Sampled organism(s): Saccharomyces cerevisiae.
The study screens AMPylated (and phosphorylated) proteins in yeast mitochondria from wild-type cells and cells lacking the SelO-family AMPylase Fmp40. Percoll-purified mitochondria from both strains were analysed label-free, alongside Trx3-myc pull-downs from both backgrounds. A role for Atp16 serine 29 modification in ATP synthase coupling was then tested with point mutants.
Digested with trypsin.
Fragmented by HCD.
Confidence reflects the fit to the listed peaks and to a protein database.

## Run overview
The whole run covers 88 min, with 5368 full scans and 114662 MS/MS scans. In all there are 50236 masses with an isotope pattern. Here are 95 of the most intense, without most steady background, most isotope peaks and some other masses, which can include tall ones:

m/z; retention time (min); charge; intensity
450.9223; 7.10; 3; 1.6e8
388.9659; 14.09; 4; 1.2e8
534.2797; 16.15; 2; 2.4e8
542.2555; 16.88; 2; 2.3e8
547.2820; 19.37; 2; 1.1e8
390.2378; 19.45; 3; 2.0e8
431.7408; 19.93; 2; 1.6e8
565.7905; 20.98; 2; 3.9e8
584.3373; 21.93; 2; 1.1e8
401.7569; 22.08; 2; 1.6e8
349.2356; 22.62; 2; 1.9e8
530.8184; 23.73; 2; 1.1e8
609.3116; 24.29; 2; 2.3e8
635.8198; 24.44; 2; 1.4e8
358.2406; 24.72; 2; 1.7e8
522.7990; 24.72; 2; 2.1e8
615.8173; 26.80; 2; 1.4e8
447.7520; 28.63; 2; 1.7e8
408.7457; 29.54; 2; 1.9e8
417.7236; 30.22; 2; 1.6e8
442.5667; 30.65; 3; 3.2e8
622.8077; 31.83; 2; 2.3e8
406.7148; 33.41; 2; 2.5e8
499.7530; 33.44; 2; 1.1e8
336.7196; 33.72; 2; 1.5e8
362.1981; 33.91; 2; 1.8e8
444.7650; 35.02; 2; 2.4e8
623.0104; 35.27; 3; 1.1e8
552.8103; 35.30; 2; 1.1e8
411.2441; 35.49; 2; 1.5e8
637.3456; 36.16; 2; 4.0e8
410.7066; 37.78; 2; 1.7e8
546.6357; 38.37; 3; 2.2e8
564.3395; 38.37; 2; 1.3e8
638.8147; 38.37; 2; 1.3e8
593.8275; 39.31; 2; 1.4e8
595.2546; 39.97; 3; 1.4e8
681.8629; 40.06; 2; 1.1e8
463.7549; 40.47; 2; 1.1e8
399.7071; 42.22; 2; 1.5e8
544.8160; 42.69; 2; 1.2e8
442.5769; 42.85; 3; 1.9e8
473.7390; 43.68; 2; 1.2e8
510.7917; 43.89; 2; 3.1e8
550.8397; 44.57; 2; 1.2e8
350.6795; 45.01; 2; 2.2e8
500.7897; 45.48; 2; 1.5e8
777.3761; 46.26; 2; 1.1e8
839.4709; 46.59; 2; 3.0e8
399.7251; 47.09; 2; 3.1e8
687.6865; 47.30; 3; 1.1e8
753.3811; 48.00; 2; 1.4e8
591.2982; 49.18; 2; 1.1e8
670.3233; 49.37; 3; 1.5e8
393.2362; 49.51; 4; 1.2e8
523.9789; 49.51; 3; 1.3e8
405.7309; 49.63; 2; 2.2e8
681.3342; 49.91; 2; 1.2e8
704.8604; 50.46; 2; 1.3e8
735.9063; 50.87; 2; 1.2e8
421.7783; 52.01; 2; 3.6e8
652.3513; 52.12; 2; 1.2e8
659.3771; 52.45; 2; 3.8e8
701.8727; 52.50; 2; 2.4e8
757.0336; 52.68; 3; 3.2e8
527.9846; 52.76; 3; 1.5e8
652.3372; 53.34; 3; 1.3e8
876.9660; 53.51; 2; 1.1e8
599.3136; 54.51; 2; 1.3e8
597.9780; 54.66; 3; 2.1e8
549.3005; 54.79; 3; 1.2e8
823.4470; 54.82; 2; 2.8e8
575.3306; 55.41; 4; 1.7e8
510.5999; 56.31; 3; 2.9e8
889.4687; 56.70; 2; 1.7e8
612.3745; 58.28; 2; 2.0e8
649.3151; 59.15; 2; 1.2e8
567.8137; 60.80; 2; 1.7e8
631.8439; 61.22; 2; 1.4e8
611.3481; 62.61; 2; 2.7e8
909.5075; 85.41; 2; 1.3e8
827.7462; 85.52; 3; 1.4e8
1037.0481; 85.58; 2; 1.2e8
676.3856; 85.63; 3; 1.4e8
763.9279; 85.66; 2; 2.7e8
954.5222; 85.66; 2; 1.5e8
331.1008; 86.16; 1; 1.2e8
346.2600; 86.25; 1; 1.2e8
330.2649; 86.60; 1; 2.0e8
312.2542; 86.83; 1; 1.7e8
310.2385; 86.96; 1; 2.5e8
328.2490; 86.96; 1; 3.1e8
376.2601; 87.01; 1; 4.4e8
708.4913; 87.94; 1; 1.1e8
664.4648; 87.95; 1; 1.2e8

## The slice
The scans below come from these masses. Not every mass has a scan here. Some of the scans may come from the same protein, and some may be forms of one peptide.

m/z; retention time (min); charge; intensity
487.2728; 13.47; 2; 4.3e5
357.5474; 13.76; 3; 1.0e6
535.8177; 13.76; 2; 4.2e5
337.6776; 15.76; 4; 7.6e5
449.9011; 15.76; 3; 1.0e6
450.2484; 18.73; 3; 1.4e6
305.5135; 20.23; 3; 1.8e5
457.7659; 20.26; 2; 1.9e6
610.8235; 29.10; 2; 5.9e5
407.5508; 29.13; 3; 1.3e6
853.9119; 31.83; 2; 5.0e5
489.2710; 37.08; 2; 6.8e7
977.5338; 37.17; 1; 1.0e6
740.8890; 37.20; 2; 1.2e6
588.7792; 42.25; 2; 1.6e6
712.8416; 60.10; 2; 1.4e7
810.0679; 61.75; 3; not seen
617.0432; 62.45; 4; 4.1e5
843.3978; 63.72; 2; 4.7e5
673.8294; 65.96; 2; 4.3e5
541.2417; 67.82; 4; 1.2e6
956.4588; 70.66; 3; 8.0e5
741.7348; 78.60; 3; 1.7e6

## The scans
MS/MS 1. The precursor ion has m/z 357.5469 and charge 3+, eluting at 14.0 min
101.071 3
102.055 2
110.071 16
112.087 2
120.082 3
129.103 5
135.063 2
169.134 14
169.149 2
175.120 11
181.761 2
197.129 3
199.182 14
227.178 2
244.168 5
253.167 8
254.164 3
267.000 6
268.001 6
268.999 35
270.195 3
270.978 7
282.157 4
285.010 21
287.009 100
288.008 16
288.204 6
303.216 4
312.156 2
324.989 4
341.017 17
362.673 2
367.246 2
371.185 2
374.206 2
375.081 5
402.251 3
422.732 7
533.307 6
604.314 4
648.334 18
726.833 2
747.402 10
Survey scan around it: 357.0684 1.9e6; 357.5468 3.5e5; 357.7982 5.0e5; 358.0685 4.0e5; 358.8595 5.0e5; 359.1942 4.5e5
Peak assignments:
| m/z | ion |
|---|---|
| 175.120 | y_1 |
| 303.216 | y_2 |
| 533.307 | y_4 |
| 648.334 | y_5 |
| 747.402 | y_6 |
| 374.206 | y_6(2+) |
| 422.732 | y_7(2+) |
| 282.157 | y_7(3+) |
| 227.178 | b_2 |
| 199.182 | a_2 |
| 102.055 | E immonium |
| 112.087 | R-17 immonium |
Peptide: LIPVDTEKR [firm, 99%]

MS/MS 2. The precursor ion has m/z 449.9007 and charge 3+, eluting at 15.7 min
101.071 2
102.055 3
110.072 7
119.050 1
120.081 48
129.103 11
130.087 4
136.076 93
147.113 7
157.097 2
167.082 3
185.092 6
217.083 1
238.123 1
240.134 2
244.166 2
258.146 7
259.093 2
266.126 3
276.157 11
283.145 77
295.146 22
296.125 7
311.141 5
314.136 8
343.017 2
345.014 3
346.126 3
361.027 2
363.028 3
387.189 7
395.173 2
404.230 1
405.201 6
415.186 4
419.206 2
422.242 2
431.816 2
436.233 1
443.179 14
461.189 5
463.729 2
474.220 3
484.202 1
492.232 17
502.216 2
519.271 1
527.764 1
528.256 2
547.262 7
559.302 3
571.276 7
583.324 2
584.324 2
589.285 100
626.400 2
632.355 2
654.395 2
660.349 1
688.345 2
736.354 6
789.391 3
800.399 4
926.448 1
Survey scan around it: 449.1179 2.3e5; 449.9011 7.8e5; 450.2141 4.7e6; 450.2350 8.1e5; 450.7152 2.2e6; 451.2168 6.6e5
Peak assignments:
| m/z | ion |
|---|---|
| 147.113 | y_1 |
| 422.242 | y_3 |
| 559.302 | y_4 |
| 688.345 | y_5 |
| 419.206 | b_3 |
| 547.262 | b_4 |
| 660.349 | b_5 |
| 789.391 | b_6 |
| 926.448 | b_7 |
| 463.729 | b_7(2+) |
| 527.764 | b_8(2+) |
| 129.103 | y_1-18 |
| 130.087 | y_1-17 |
| 404.230 | y_3-18 |
| 519.271 | a_4 |
| 632.355 | a_5 |
| 101.071 | Q immonium |
| 102.055 | E immonium |
| 110.072 | H immonium |
| 120.081 | F immonium |
Peptide: FRDQIEHQFK [firm, 99%]
Probably mixed in: YFPSEEK/2 at m/z 450.21, with y_2 276.157, b_2 311.141, y_3 405.201, y_4 492.232, y_5 589.285, y_6 736.354

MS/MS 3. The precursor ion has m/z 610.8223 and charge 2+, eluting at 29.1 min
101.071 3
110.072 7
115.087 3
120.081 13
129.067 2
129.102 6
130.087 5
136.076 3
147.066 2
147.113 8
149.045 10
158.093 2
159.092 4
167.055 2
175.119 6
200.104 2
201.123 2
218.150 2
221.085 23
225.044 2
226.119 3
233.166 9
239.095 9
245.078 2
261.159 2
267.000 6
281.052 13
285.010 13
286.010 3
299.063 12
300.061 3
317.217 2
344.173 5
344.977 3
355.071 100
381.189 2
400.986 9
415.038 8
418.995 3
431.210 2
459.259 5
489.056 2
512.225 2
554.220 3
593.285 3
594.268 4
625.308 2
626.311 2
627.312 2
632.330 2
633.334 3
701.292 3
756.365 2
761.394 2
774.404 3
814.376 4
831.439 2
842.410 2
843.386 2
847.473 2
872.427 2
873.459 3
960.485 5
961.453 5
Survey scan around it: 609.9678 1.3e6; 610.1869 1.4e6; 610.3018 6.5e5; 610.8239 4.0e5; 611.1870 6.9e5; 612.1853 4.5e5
Peak assignments:
| m/z | ion |
|---|---|
| 147.113 | y_1 |
| 831.439 | y_7 |
| 960.485 | y_8 |
| 261.159 | b_2 |
| 814.376 | b_7 |
| 961.453 | b_8 |
| 129.102 | y_1-18 |
| 130.087 | y_1-17 |
| 233.166 | a_2 |
| 110.072 | H immonium |
| 120.081 | F immonium |
Peptide: FIESHAEFIK [firm, 99%]

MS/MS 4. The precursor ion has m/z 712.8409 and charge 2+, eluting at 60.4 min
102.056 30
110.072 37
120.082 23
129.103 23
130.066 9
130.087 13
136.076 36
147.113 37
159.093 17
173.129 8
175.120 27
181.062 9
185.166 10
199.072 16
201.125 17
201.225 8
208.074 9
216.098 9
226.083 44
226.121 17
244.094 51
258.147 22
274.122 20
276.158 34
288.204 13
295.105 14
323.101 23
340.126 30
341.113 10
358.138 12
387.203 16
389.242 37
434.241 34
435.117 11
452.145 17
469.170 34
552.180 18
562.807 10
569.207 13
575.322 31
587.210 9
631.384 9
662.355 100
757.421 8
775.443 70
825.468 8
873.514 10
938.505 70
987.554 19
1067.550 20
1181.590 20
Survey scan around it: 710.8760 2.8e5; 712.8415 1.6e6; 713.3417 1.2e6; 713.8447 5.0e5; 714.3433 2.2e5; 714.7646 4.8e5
Peak assignments:
| m/z | ion |
|---|---|
| 147.113 | y_1 |
| 276.158 | y_2 |
| 389.242 | y_3 |
| 575.322 | y_4 |
| 662.355 | y_5 |
| 775.443 | y_6 |
| 938.505 | y_7 |
| 1067.550 | y_8 |
| 1181.590 | y_9 |
| 244.094 | b_2 |
| 358.138 | b_3 |
| 129.103 | y_1-18 |
| 130.087 | y_1-17 |
| 258.147 | y_2-18 |
| 226.083 | b_2-18 |
| 340.126 | b_3-18 |
| 341.113 | b_3-17 |
| 469.170 | b_4-18 |
| 102.056 | a_1 |
| 216.098 | a_2 |
| 173.129 | int(IS-28) |
| 201.125 | int(IS) |
| 274.122 | int(SW) |
| 387.203 | int(ISW) |
| 136.076 | Y immonium |
| 159.093 | W immonium |
Peptide: ENNEYISWLEK [firm, 99%]

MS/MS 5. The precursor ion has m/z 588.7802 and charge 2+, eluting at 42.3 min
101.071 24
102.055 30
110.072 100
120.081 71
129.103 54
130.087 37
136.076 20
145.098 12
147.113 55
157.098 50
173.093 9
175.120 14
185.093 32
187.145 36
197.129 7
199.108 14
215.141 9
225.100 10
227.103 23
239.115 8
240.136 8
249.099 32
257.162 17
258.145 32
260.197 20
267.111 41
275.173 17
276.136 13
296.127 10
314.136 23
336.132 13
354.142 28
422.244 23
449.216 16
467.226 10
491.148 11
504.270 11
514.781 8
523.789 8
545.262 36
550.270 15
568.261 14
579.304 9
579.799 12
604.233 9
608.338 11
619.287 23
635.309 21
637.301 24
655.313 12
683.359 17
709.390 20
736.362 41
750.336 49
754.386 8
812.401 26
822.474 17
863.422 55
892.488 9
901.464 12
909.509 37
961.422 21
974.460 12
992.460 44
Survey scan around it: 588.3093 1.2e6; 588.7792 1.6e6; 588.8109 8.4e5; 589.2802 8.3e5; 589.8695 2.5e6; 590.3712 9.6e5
Peak assignments:
| m/z | ion |
|---|---|
| 147.113 | y_1 |
| 260.197 | y_2 |
| 504.270 | y_4 |
| 635.309 | y_5 |
| 750.336 | y_6 |
| 863.422 | y_7 |
| 992.460 | y_8 |
| 545.262 | y_9(2+) |
| 185.093 | b_2 |
| 314.136 | b_3 |
| 129.103 | y_1-18 |
| 130.087 | y_1-17 |
| 974.460 | y_8-18 |
| 296.127 | b_3-18 |
| 157.098 | a_2 |
| 491.148 | int(DMDE) |
| 102.055 | E immonium |
Peptide: SPELDMDELK [firm, 99%]

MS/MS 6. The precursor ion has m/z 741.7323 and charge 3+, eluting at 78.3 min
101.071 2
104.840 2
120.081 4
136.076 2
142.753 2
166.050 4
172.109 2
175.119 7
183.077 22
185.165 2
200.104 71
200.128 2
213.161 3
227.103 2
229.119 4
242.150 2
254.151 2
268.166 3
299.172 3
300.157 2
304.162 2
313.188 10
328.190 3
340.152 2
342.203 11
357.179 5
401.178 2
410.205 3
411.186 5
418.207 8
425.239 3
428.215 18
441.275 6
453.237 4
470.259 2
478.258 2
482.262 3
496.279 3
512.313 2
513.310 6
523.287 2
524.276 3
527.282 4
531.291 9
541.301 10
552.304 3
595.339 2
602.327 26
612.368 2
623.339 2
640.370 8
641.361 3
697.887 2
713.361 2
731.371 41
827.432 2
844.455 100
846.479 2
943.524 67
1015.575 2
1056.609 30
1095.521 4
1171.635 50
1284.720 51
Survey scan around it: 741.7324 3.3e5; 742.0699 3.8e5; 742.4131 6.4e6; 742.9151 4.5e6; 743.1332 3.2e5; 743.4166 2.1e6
Peak assignments:
| m/z | ion |
|---|---|
| 175.119 | y_1 |
| 304.162 | y_2 |
| 229.119 | b_2 |
| 342.203 | b_3 |
| 470.259 | b_5 |
| 478.258 | b_9(2+) |
| 136.076 | Y immonium |
Peptide: IDLAGRDLTDYLMKILSER isolated at M+1 [speculative, 30%]

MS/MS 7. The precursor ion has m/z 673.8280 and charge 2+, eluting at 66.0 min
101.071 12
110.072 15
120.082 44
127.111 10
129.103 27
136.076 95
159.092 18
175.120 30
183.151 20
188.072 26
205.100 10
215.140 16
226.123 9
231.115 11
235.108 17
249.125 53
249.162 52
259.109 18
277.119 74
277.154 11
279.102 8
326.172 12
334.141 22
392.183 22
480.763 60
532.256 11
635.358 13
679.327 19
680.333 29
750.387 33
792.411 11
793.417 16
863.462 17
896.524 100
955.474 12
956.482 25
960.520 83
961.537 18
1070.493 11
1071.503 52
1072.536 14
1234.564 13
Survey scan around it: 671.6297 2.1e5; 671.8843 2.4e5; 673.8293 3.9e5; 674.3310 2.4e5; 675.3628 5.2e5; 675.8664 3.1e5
Peak assignments:
| m/z | ion |
|---|---|
| 175.120 | y_1 |
| 532.256 | y_4 |
| 679.327 | y_5 |
| 792.411 | y_6 |
| 955.474 | y_7 |
| 1070.493 | y_8 |
| 277.154 | b_2 |
| 392.183 | b_3 |
| 249.162 | a_2 |
| 120.082 | F immonium |
| 136.076 | Y immonium |
Peptide: IYDYIFPMER [firm, 99%]

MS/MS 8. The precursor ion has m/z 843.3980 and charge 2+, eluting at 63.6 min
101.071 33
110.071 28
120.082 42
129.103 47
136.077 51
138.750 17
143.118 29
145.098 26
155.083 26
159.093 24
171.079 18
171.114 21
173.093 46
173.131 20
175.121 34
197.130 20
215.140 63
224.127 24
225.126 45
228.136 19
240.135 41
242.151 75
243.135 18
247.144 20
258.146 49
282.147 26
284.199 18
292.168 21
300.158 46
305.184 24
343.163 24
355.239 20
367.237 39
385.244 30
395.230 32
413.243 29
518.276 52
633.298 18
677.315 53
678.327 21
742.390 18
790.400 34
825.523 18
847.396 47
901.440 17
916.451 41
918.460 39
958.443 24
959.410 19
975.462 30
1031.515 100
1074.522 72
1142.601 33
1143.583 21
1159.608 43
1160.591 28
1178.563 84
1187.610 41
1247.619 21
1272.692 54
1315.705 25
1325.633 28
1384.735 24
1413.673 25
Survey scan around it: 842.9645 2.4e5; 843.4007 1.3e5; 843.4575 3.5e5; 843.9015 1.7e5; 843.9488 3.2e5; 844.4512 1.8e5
Peak assignments:
| m/z | ion |
|---|---|
| 175.121 | y_1 |
| 742.390 | y_5 |
| 916.451 | y_7 |
| 1178.563 | y_9 |
| 1325.633 | y_10 |
| 173.093 | b_2 |
| 155.083 | b_2-18 |
| 343.163 | b_4-18 |
| 145.098 | a_2 |
| 101.071 | Q immonium |
| 120.082 | F immonium |
| 136.077 | Y immonium |
Peptide: TATSFFDSSYQYLR [good, 90%]
Probably mixed in: EIGILQLQIEQDTGK/2 at m/z 842.97, with b_2 243.135, b_3 300.158, y_3 305.184, b_4 413.243, y_6 677.315, y_7 790.400, y_8 918.460, y_10 1159.608, y_11 1272.692

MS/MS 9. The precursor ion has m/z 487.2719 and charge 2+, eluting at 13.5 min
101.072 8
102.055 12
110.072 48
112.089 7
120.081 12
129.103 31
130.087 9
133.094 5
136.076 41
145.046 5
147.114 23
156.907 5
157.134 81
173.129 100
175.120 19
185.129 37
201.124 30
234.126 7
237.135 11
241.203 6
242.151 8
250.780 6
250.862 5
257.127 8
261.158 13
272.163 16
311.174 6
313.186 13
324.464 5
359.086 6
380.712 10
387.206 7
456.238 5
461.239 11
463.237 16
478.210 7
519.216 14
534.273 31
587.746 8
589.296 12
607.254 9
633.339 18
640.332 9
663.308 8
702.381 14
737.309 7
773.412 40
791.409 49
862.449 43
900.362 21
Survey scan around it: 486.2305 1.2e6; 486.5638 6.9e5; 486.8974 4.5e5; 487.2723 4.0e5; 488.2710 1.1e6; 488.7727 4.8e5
Peak assignments:
| m/z | ion |
|---|---|
| 147.114 | y_1 |
| 261.158 | y_2 |
| 461.239 | y_4 |
| 589.296 | y_5 |
| 702.381 | y_6 |
| 773.412 | y_7 |
| 387.206 | y_7(2+) |
| 201.124 | b_2 |
| 272.163 | b_3 |
| 129.103 | y_1-18 |
| 130.087 | y_1-17 |
| 173.129 | a_2 |
| 313.186 | int(AIQ) |
| 101.072 | Q immonium |
| 102.055 | E immonium |
Peptide: SIAIQAENK [firm, 99%]

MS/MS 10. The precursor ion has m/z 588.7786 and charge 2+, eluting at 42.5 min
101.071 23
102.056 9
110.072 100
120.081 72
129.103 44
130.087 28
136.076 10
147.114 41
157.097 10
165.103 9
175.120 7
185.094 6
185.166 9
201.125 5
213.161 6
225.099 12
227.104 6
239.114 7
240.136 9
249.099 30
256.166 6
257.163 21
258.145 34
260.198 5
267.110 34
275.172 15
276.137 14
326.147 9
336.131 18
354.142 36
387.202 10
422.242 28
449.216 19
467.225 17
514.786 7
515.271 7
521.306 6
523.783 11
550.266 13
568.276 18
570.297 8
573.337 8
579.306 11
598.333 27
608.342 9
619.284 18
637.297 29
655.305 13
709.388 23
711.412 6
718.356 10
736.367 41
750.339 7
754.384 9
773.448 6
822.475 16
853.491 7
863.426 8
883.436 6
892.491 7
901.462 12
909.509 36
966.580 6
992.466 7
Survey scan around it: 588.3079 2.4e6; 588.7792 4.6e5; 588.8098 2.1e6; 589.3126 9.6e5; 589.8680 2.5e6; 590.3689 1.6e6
Same precursor as scan 5 and at about the same time. Recurring here: that scan's b_2, y_1, y_2, y_6, y_7 and y_8.
Peak assignments:
| m/z | ion |
|---|---|
| 147.114 | y_1 |
| 260.198 | y_2 |
| 750.339 | y_6 |
| 863.426 | y_7 |
| 992.466 | y_8 |
| 185.094 | b_2 |
| 129.103 | y_1-18 |
| 130.087 | y_1-17 |
| 157.097 | a_2 |
| 102.056 | E immonium |
Peptide: SPELDMDELK [good, 90%]

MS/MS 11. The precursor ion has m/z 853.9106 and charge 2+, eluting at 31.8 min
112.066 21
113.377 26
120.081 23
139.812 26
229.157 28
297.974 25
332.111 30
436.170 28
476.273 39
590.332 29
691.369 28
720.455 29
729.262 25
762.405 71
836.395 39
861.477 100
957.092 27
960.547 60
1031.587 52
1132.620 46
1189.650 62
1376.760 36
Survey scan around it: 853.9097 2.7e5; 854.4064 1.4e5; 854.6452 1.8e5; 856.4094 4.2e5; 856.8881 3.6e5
Peak assignments: nothing assigned
Peptide: unassigned

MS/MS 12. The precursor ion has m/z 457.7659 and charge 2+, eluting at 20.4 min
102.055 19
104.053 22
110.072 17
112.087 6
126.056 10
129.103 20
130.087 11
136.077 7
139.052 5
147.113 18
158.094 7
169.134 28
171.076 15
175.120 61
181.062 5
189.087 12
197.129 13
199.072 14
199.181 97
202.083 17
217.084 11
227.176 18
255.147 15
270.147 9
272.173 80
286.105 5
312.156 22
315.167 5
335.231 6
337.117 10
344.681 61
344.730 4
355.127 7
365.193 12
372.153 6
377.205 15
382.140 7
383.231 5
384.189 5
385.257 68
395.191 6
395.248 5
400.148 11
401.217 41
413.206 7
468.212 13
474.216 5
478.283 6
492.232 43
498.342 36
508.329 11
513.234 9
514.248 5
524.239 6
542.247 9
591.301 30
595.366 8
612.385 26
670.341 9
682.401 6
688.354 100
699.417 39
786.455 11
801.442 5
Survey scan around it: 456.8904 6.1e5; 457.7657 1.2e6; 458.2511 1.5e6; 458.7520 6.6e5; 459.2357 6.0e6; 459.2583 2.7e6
Relative to scan 1, this peptide measures about 156.10 Da lighter. The peaks in common include that scan's b_2. Moved by the same mass, divided by the ion's charge: scan 1's y_2 to 147.113 (y_1 here), y_4 to 377.205 (y_3 here), y_5 to 492.232 (y_4 here), y_6 to 591.301 (y_5 here), y_7(2+) to 344.681 (y_6(2+) here).
Peak assignments:
| m/z | ion |
|---|---|
| 147.113 | y_1 |
| 377.205 | y_3 |
| 492.232 | y_4 |
| 591.301 | y_5 |
| 688.354 | y_6 |
| 344.681 | y_6(2+) |
| 801.442 | y_7 |
| 227.176 | b_2 |
| 129.103 | y_1-18 |
| 130.087 | y_1-17 |
| 474.216 | y_4-18 |
| 670.341 | y_6-18 |
| 199.181 | a_2 |
| 312.156 | int(PVD) |
| 413.206 | int(PVDT) |
| 542.247 | int(PVDTE) |
| 102.055 | E immonium |
Peptide: LIPVDTEK [firm, 99%]
Probably mixed in: ESSNILPR/2 at m/z 458.25, with y_1 175.120, b_2 217.084, y_2 272.173, y_3 385.257, y_4 498.342, y_5 612.385, y_6 699.417, y_7 786.455

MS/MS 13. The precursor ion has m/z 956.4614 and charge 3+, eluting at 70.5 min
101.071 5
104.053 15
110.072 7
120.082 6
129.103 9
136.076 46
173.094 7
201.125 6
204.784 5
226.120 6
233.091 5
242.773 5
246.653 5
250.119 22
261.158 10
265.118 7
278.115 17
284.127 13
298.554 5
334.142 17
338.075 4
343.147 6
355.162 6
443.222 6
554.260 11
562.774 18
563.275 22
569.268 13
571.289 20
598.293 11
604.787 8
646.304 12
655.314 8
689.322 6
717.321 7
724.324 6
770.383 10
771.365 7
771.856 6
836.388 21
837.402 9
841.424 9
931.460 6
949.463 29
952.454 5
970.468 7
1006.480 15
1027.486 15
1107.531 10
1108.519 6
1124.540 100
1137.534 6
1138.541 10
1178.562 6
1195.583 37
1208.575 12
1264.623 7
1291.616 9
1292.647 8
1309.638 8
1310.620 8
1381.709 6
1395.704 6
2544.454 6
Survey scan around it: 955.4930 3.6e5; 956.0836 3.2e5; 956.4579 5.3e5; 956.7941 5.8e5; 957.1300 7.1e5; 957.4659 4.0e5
Peak assignments:
| m/z | ion |
|---|---|
| 261.158 | y_2 |
| 571.289 | y_4 |
| 770.383 | y_6 |
| 841.424 | y_7 |
| 970.468 | y_8 |
| 1027.486 | y_9 |
| 1124.540 | y_10 |
| 562.774 | y_10(2+) |
| 1195.583 | y_11 |
| 598.293 | y_11(2+) |
| 1395.704 | y_13 |
| 931.460 | y_17(2+) |
| 278.115 | b_2 |
| 836.388 | b_7 |
| 949.463 | b_8 |
| 1006.480 | b_9 |
| 1137.534 | b_10 |
| 569.268 | b_10(2+) |
| 1208.575 | b_11 |
| 604.787 | b_11(2+) |
| 655.314 | b_12(2+) |
| 129.103 | y_1-18 |
| 554.260 | y_4-17 |
| 952.454 | y_8-18 |
| 1107.531 | y_10-17 |
| 1178.562 | y_11-17 |
| 1291.616 | b_12-18 |
| 646.304 | b_12-18(2+) |
| 771.365 | b_14-18(2+) |
| 771.856 | b_14-17(2+) |
| 250.119 | a_2 |
| 173.094 | int(AT) |
| 201.125 | int(SI) |
| 226.120 | int(APG) |
| 265.118 | int(TY) |
| 284.127 | int(PGE) |
| 355.162 | int(APGE) |
| 101.071 | Q immonium |
| 104.053 | M immonium |
| 120.082 | F immonium |
| 136.076 | Y immonium |
| 563.275 | y_10(2+)+i |
Peptide: NYSDKDIIGMATYSIAPGEAAQYFNK [firm, 99%]

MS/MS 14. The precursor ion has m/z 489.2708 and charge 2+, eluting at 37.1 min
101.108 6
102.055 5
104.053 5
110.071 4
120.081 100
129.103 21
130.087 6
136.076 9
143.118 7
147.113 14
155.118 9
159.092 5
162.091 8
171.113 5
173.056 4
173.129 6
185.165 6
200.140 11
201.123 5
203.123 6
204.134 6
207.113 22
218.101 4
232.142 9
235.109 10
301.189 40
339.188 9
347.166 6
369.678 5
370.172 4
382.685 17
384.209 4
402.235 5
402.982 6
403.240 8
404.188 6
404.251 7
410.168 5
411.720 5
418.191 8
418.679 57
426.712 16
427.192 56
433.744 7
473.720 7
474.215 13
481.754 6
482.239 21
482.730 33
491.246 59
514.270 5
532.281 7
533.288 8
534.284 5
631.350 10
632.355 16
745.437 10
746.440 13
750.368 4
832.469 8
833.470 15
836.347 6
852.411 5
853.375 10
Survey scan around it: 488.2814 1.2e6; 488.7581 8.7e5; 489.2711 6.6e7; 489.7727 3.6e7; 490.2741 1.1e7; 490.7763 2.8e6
Peak assignments:
| m/z | ion |
|---|---|
| 147.113 | y_1 |
| 204.134 | y_2 |
| 301.189 | y_3 |
| 402.235 | y_4 |
| 235.109 | b_2 |
| 129.103 | y_1-18 |
| 130.087 | y_1-17 |
| 207.113 | a_2 |
| 101.108 | K immonium |
| 102.055 | E immonium |
| 120.081 | F immonium |
Peptide: FSLVETPGK [firm, 99%]

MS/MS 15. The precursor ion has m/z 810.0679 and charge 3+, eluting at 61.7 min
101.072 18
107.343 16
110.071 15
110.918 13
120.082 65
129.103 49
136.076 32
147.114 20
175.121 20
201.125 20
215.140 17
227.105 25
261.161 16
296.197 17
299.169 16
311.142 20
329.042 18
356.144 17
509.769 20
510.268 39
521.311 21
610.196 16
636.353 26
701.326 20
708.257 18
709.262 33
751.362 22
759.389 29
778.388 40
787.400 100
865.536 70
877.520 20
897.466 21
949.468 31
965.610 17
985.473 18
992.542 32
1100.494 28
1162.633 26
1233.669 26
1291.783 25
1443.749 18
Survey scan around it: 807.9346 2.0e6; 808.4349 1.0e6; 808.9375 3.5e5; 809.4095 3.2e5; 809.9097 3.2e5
Peak assignments:
| m/z | ion |
|---|---|
| 147.114 | y_1 |
| 521.311 | y_4 |
| 261.161 | y_4(2+) |
| 751.362 | y_6 |
| 985.473 | y_8 |
| 1100.494 | y_9 |
| 701.326 | y_12(2+) |
| 1443.749 | b_13 |
| 129.103 | y_1-18 |
| 215.140 | a_2 |
| 120.082 | F immonium |
Peptide: IEKETLPESTSLDSFN[+0.9840]DFLNK [fair, 80%]

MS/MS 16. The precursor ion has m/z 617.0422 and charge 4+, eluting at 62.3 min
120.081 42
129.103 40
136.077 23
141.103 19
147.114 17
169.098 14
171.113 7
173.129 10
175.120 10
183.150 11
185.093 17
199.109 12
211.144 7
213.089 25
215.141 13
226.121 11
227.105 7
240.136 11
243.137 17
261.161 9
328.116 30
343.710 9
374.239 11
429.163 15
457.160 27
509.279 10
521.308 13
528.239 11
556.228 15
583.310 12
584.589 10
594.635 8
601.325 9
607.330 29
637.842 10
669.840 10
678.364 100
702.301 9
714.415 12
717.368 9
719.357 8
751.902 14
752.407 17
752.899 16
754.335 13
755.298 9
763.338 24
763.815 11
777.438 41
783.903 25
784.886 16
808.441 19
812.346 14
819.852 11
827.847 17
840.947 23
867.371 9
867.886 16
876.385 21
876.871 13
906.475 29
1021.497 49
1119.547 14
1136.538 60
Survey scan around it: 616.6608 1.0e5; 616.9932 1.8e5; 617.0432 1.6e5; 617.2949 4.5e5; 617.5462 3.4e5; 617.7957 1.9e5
Peak assignments:
| m/z | ion |
|---|---|
| 147.114 | y_1 |
| 261.161 | y_2 |
| 374.239 | y_3 |
| 521.308 | y_4 |
| 763.338 | y_13(2+) |
| 827.847 | y_14(2+) |
| 876.385 | y_15(2+) |
| 243.137 | b_2 |
| 601.325 | b_5 |
| 714.415 | b_6 |
| 129.103 | y_1-18 |
| 754.335 | y_13-18(2+) |
| 867.371 | y_15-18(2+) |
| 867.886 | y_15-17(2+) |
| 583.310 | b_5-18 |
| 215.141 | a_2 |
| 120.081 | F immonium |
Peptide: IEKETLPESTSLDSFNDFLNK with a calcium ion in place of two protons (+37.947 Da) (unlocalised) [tentative, 40%]

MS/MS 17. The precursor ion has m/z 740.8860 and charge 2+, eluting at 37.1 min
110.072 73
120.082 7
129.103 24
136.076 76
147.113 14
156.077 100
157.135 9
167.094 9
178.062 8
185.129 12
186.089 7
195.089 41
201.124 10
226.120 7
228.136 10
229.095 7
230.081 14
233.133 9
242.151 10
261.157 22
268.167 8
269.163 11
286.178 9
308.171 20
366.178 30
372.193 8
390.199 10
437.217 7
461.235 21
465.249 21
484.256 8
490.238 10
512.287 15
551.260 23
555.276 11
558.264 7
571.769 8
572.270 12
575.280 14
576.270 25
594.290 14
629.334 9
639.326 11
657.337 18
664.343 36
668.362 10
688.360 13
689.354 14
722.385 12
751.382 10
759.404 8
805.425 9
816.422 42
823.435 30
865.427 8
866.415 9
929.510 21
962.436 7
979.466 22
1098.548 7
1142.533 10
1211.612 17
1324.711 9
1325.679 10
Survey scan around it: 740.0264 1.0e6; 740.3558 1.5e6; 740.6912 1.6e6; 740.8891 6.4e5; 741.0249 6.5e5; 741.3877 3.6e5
Peak assignments:
| m/z | ion |
|---|---|
| 156.077 | y_1 |
| 269.163 | y_2 |
| 484.256 | y_4 |
| 823.435 | y_7 |
| 185.129 | b_2 |
| 286.178 | b_3 |
| 657.337 | b_6 |
| 1211.612 | b_11 |
| 1324.711 | b_12 |
| 366.178 | y_3-17 |
| 805.425 | y_7-18 |
| 268.167 | b_3-18 |
| 639.326 | b_6-18 |
| 865.427 | b_8-18 |
| 157.135 | a_2 |
| 668.362 | int(PELTNI) |
| 110.072 | H immonium |
| 120.082 | F immonium |
Peptide: IATFSHPELTNIH isolated at M+1 [firm, 99%]

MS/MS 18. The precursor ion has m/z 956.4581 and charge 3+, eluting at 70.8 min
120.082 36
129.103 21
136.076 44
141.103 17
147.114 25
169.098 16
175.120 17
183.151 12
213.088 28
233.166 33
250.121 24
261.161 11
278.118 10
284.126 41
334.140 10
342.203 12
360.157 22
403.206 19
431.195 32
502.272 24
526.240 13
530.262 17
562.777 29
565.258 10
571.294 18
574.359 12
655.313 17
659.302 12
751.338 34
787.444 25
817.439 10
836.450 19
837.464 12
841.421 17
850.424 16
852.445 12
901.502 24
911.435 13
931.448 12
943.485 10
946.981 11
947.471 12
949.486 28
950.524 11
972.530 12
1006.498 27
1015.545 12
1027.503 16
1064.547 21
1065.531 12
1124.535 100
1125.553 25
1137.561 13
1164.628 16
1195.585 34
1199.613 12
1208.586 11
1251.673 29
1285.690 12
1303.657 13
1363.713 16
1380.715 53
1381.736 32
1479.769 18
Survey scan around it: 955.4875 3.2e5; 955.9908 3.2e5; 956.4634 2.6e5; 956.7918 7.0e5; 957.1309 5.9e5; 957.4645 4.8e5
Same precursor as scan 13 and at about the same time. Recurring here: that scan's y_2, y_4, y_7, y_9, y_10, y_10(2+), y_11 and y_17(2+).
Peak assignments:
| m/z | ion |
|---|---|
| 147.114 | y_1 |
| 261.161 | y_2 |
| 571.294 | y_4 |
| 841.421 | y_7 |
| 1027.503 | y_9 |
| 1124.535 | y_10 |
| 562.777 | y_10(2+) |
| 1195.585 | y_11 |
| 931.448 | y_17(2+) |
| 278.118 | b_2 |
| 949.486 | b_8 |
| 1006.498 | b_9 |
| 1208.586 | b_11 |
| 655.313 | b_12(2+) |
| 129.103 | y_1-18 |
| 1064.547 | y_20-17(2+) |
| 250.121 | a_2 |
| 284.126 | int(PGE) |
| 342.203 | int(DII) |
| 120.082 | F immonium |
| 136.076 | Y immonium |
Peptide: NYSDKDIIGMATYSIAPGEAAQYFNK [good, 90%]

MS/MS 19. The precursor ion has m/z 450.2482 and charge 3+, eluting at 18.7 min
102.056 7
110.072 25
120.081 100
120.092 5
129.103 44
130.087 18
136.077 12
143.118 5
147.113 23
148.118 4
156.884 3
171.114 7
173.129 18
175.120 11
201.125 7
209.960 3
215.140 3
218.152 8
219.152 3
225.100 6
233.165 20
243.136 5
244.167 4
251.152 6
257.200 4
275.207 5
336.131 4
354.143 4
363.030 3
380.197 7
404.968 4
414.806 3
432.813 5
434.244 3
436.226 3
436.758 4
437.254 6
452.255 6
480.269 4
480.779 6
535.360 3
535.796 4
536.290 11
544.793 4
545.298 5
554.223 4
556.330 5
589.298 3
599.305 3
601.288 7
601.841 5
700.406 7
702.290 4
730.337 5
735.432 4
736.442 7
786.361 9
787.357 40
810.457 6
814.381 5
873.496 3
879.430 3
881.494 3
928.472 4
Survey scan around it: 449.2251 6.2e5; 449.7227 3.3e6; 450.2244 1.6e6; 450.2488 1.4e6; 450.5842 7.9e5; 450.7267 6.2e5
Peak assignments:
| m/z | ion |
|---|---|
| 147.113 | y_1 |
| 275.207 | y_2 |
| 535.360 | y_4 |
| 735.432 | y_6 |
| 436.758 | y_7(2+) |
| 480.269 | y_8(2+) |
| 544.793 | y_9(2+) |
| 814.381 | b_7 |
| 129.103 | y_1-18 |
| 130.087 | y_1-17 |
| 257.200 | y_2-18 |
| 233.165 | a_2 |
| 336.131 | int(ESH-18) |
| 354.143 | int(ESH) |
| 102.056 | E immonium |
| 110.072 | H immonium |
| 120.081 | F immonium |
| 148.118 | y_1+i |
| 545.298 | y_9(2+)+i |
Peptide: FIESHAEFIKK [firm, 99%]

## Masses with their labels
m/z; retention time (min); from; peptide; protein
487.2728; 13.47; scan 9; SIAIQAENK; RPM2
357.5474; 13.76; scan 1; LIPVDTEKR; COX11
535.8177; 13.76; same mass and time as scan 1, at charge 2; LIPVDTEKR; COX11
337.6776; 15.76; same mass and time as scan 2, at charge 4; FRDQIEHQFK; RPM2
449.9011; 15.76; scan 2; FRDQIEHQFK; RPM2
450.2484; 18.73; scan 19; FIESHAEFIKK; RPM2
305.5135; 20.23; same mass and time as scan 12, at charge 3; LIPVDTEK; COX11
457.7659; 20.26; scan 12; LIPVDTEK; COX11
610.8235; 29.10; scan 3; FIESHAEFIK; RPM2
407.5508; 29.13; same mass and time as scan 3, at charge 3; FIESHAEFIK; RPM2
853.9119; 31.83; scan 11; not assigned; -
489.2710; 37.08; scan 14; FSLVETPGK; MAM33
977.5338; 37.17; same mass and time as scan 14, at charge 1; FSLVETPGK; MAM33
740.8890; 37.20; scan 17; IATFSHPELTNIH isolated at M+1; SDH6
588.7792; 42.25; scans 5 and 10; SPELDMDELK; RPM2
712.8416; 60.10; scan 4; ENNEYISWLEK; MAM33
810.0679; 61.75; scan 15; IEKETLPESTSLDSFN[+0.9840]DFLNK (uncertain); MAM33, if the peptide is right
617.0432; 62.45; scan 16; IEKETLPESTSLDSFNDFLNK and a calcium ion in place of two protons (+37.947 Da), position not fixed by the fragments (only a guess); MAM33, if the peptide is right
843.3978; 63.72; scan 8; TATSFFDSSYQYLR; RPM2
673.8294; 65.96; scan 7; IYDYIFPMER; RPM2
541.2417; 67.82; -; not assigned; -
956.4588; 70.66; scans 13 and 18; NYSDKDIIGMATYSIAPGEAAQYFNK; COX11
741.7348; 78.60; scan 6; IDLAGRDLTDYLMKILSER isolated at M+1 (only a guess); ACT1, if the peptide is right

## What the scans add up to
- Scans 1, 12, 13 and 18: 3 peptides of Cytochrome c oxidase assembly protein COX11, mitochondrial (COX11, P19516). These scans cover residues 132-140 and 180-205 of its 300 residues.
- Scans 2, 3, 5, 7, 8, 9, 10 and 19: 7 peptides of Ribonuclease P protein component, mitochondrial (RPM2, Q02773). These scans cover residues 21-34, 498-507, 586-596, 699-708, 885-893 and 1106-1115 of its 1202 residues.
- Scans 4 and 14: 2 peptides of Mitochondrial acidic protein MAM33 (MAM33, P40513). These scans cover residues 86-94 and 250-260 of its 266 residues. Scans 15 and 16 may belong here too.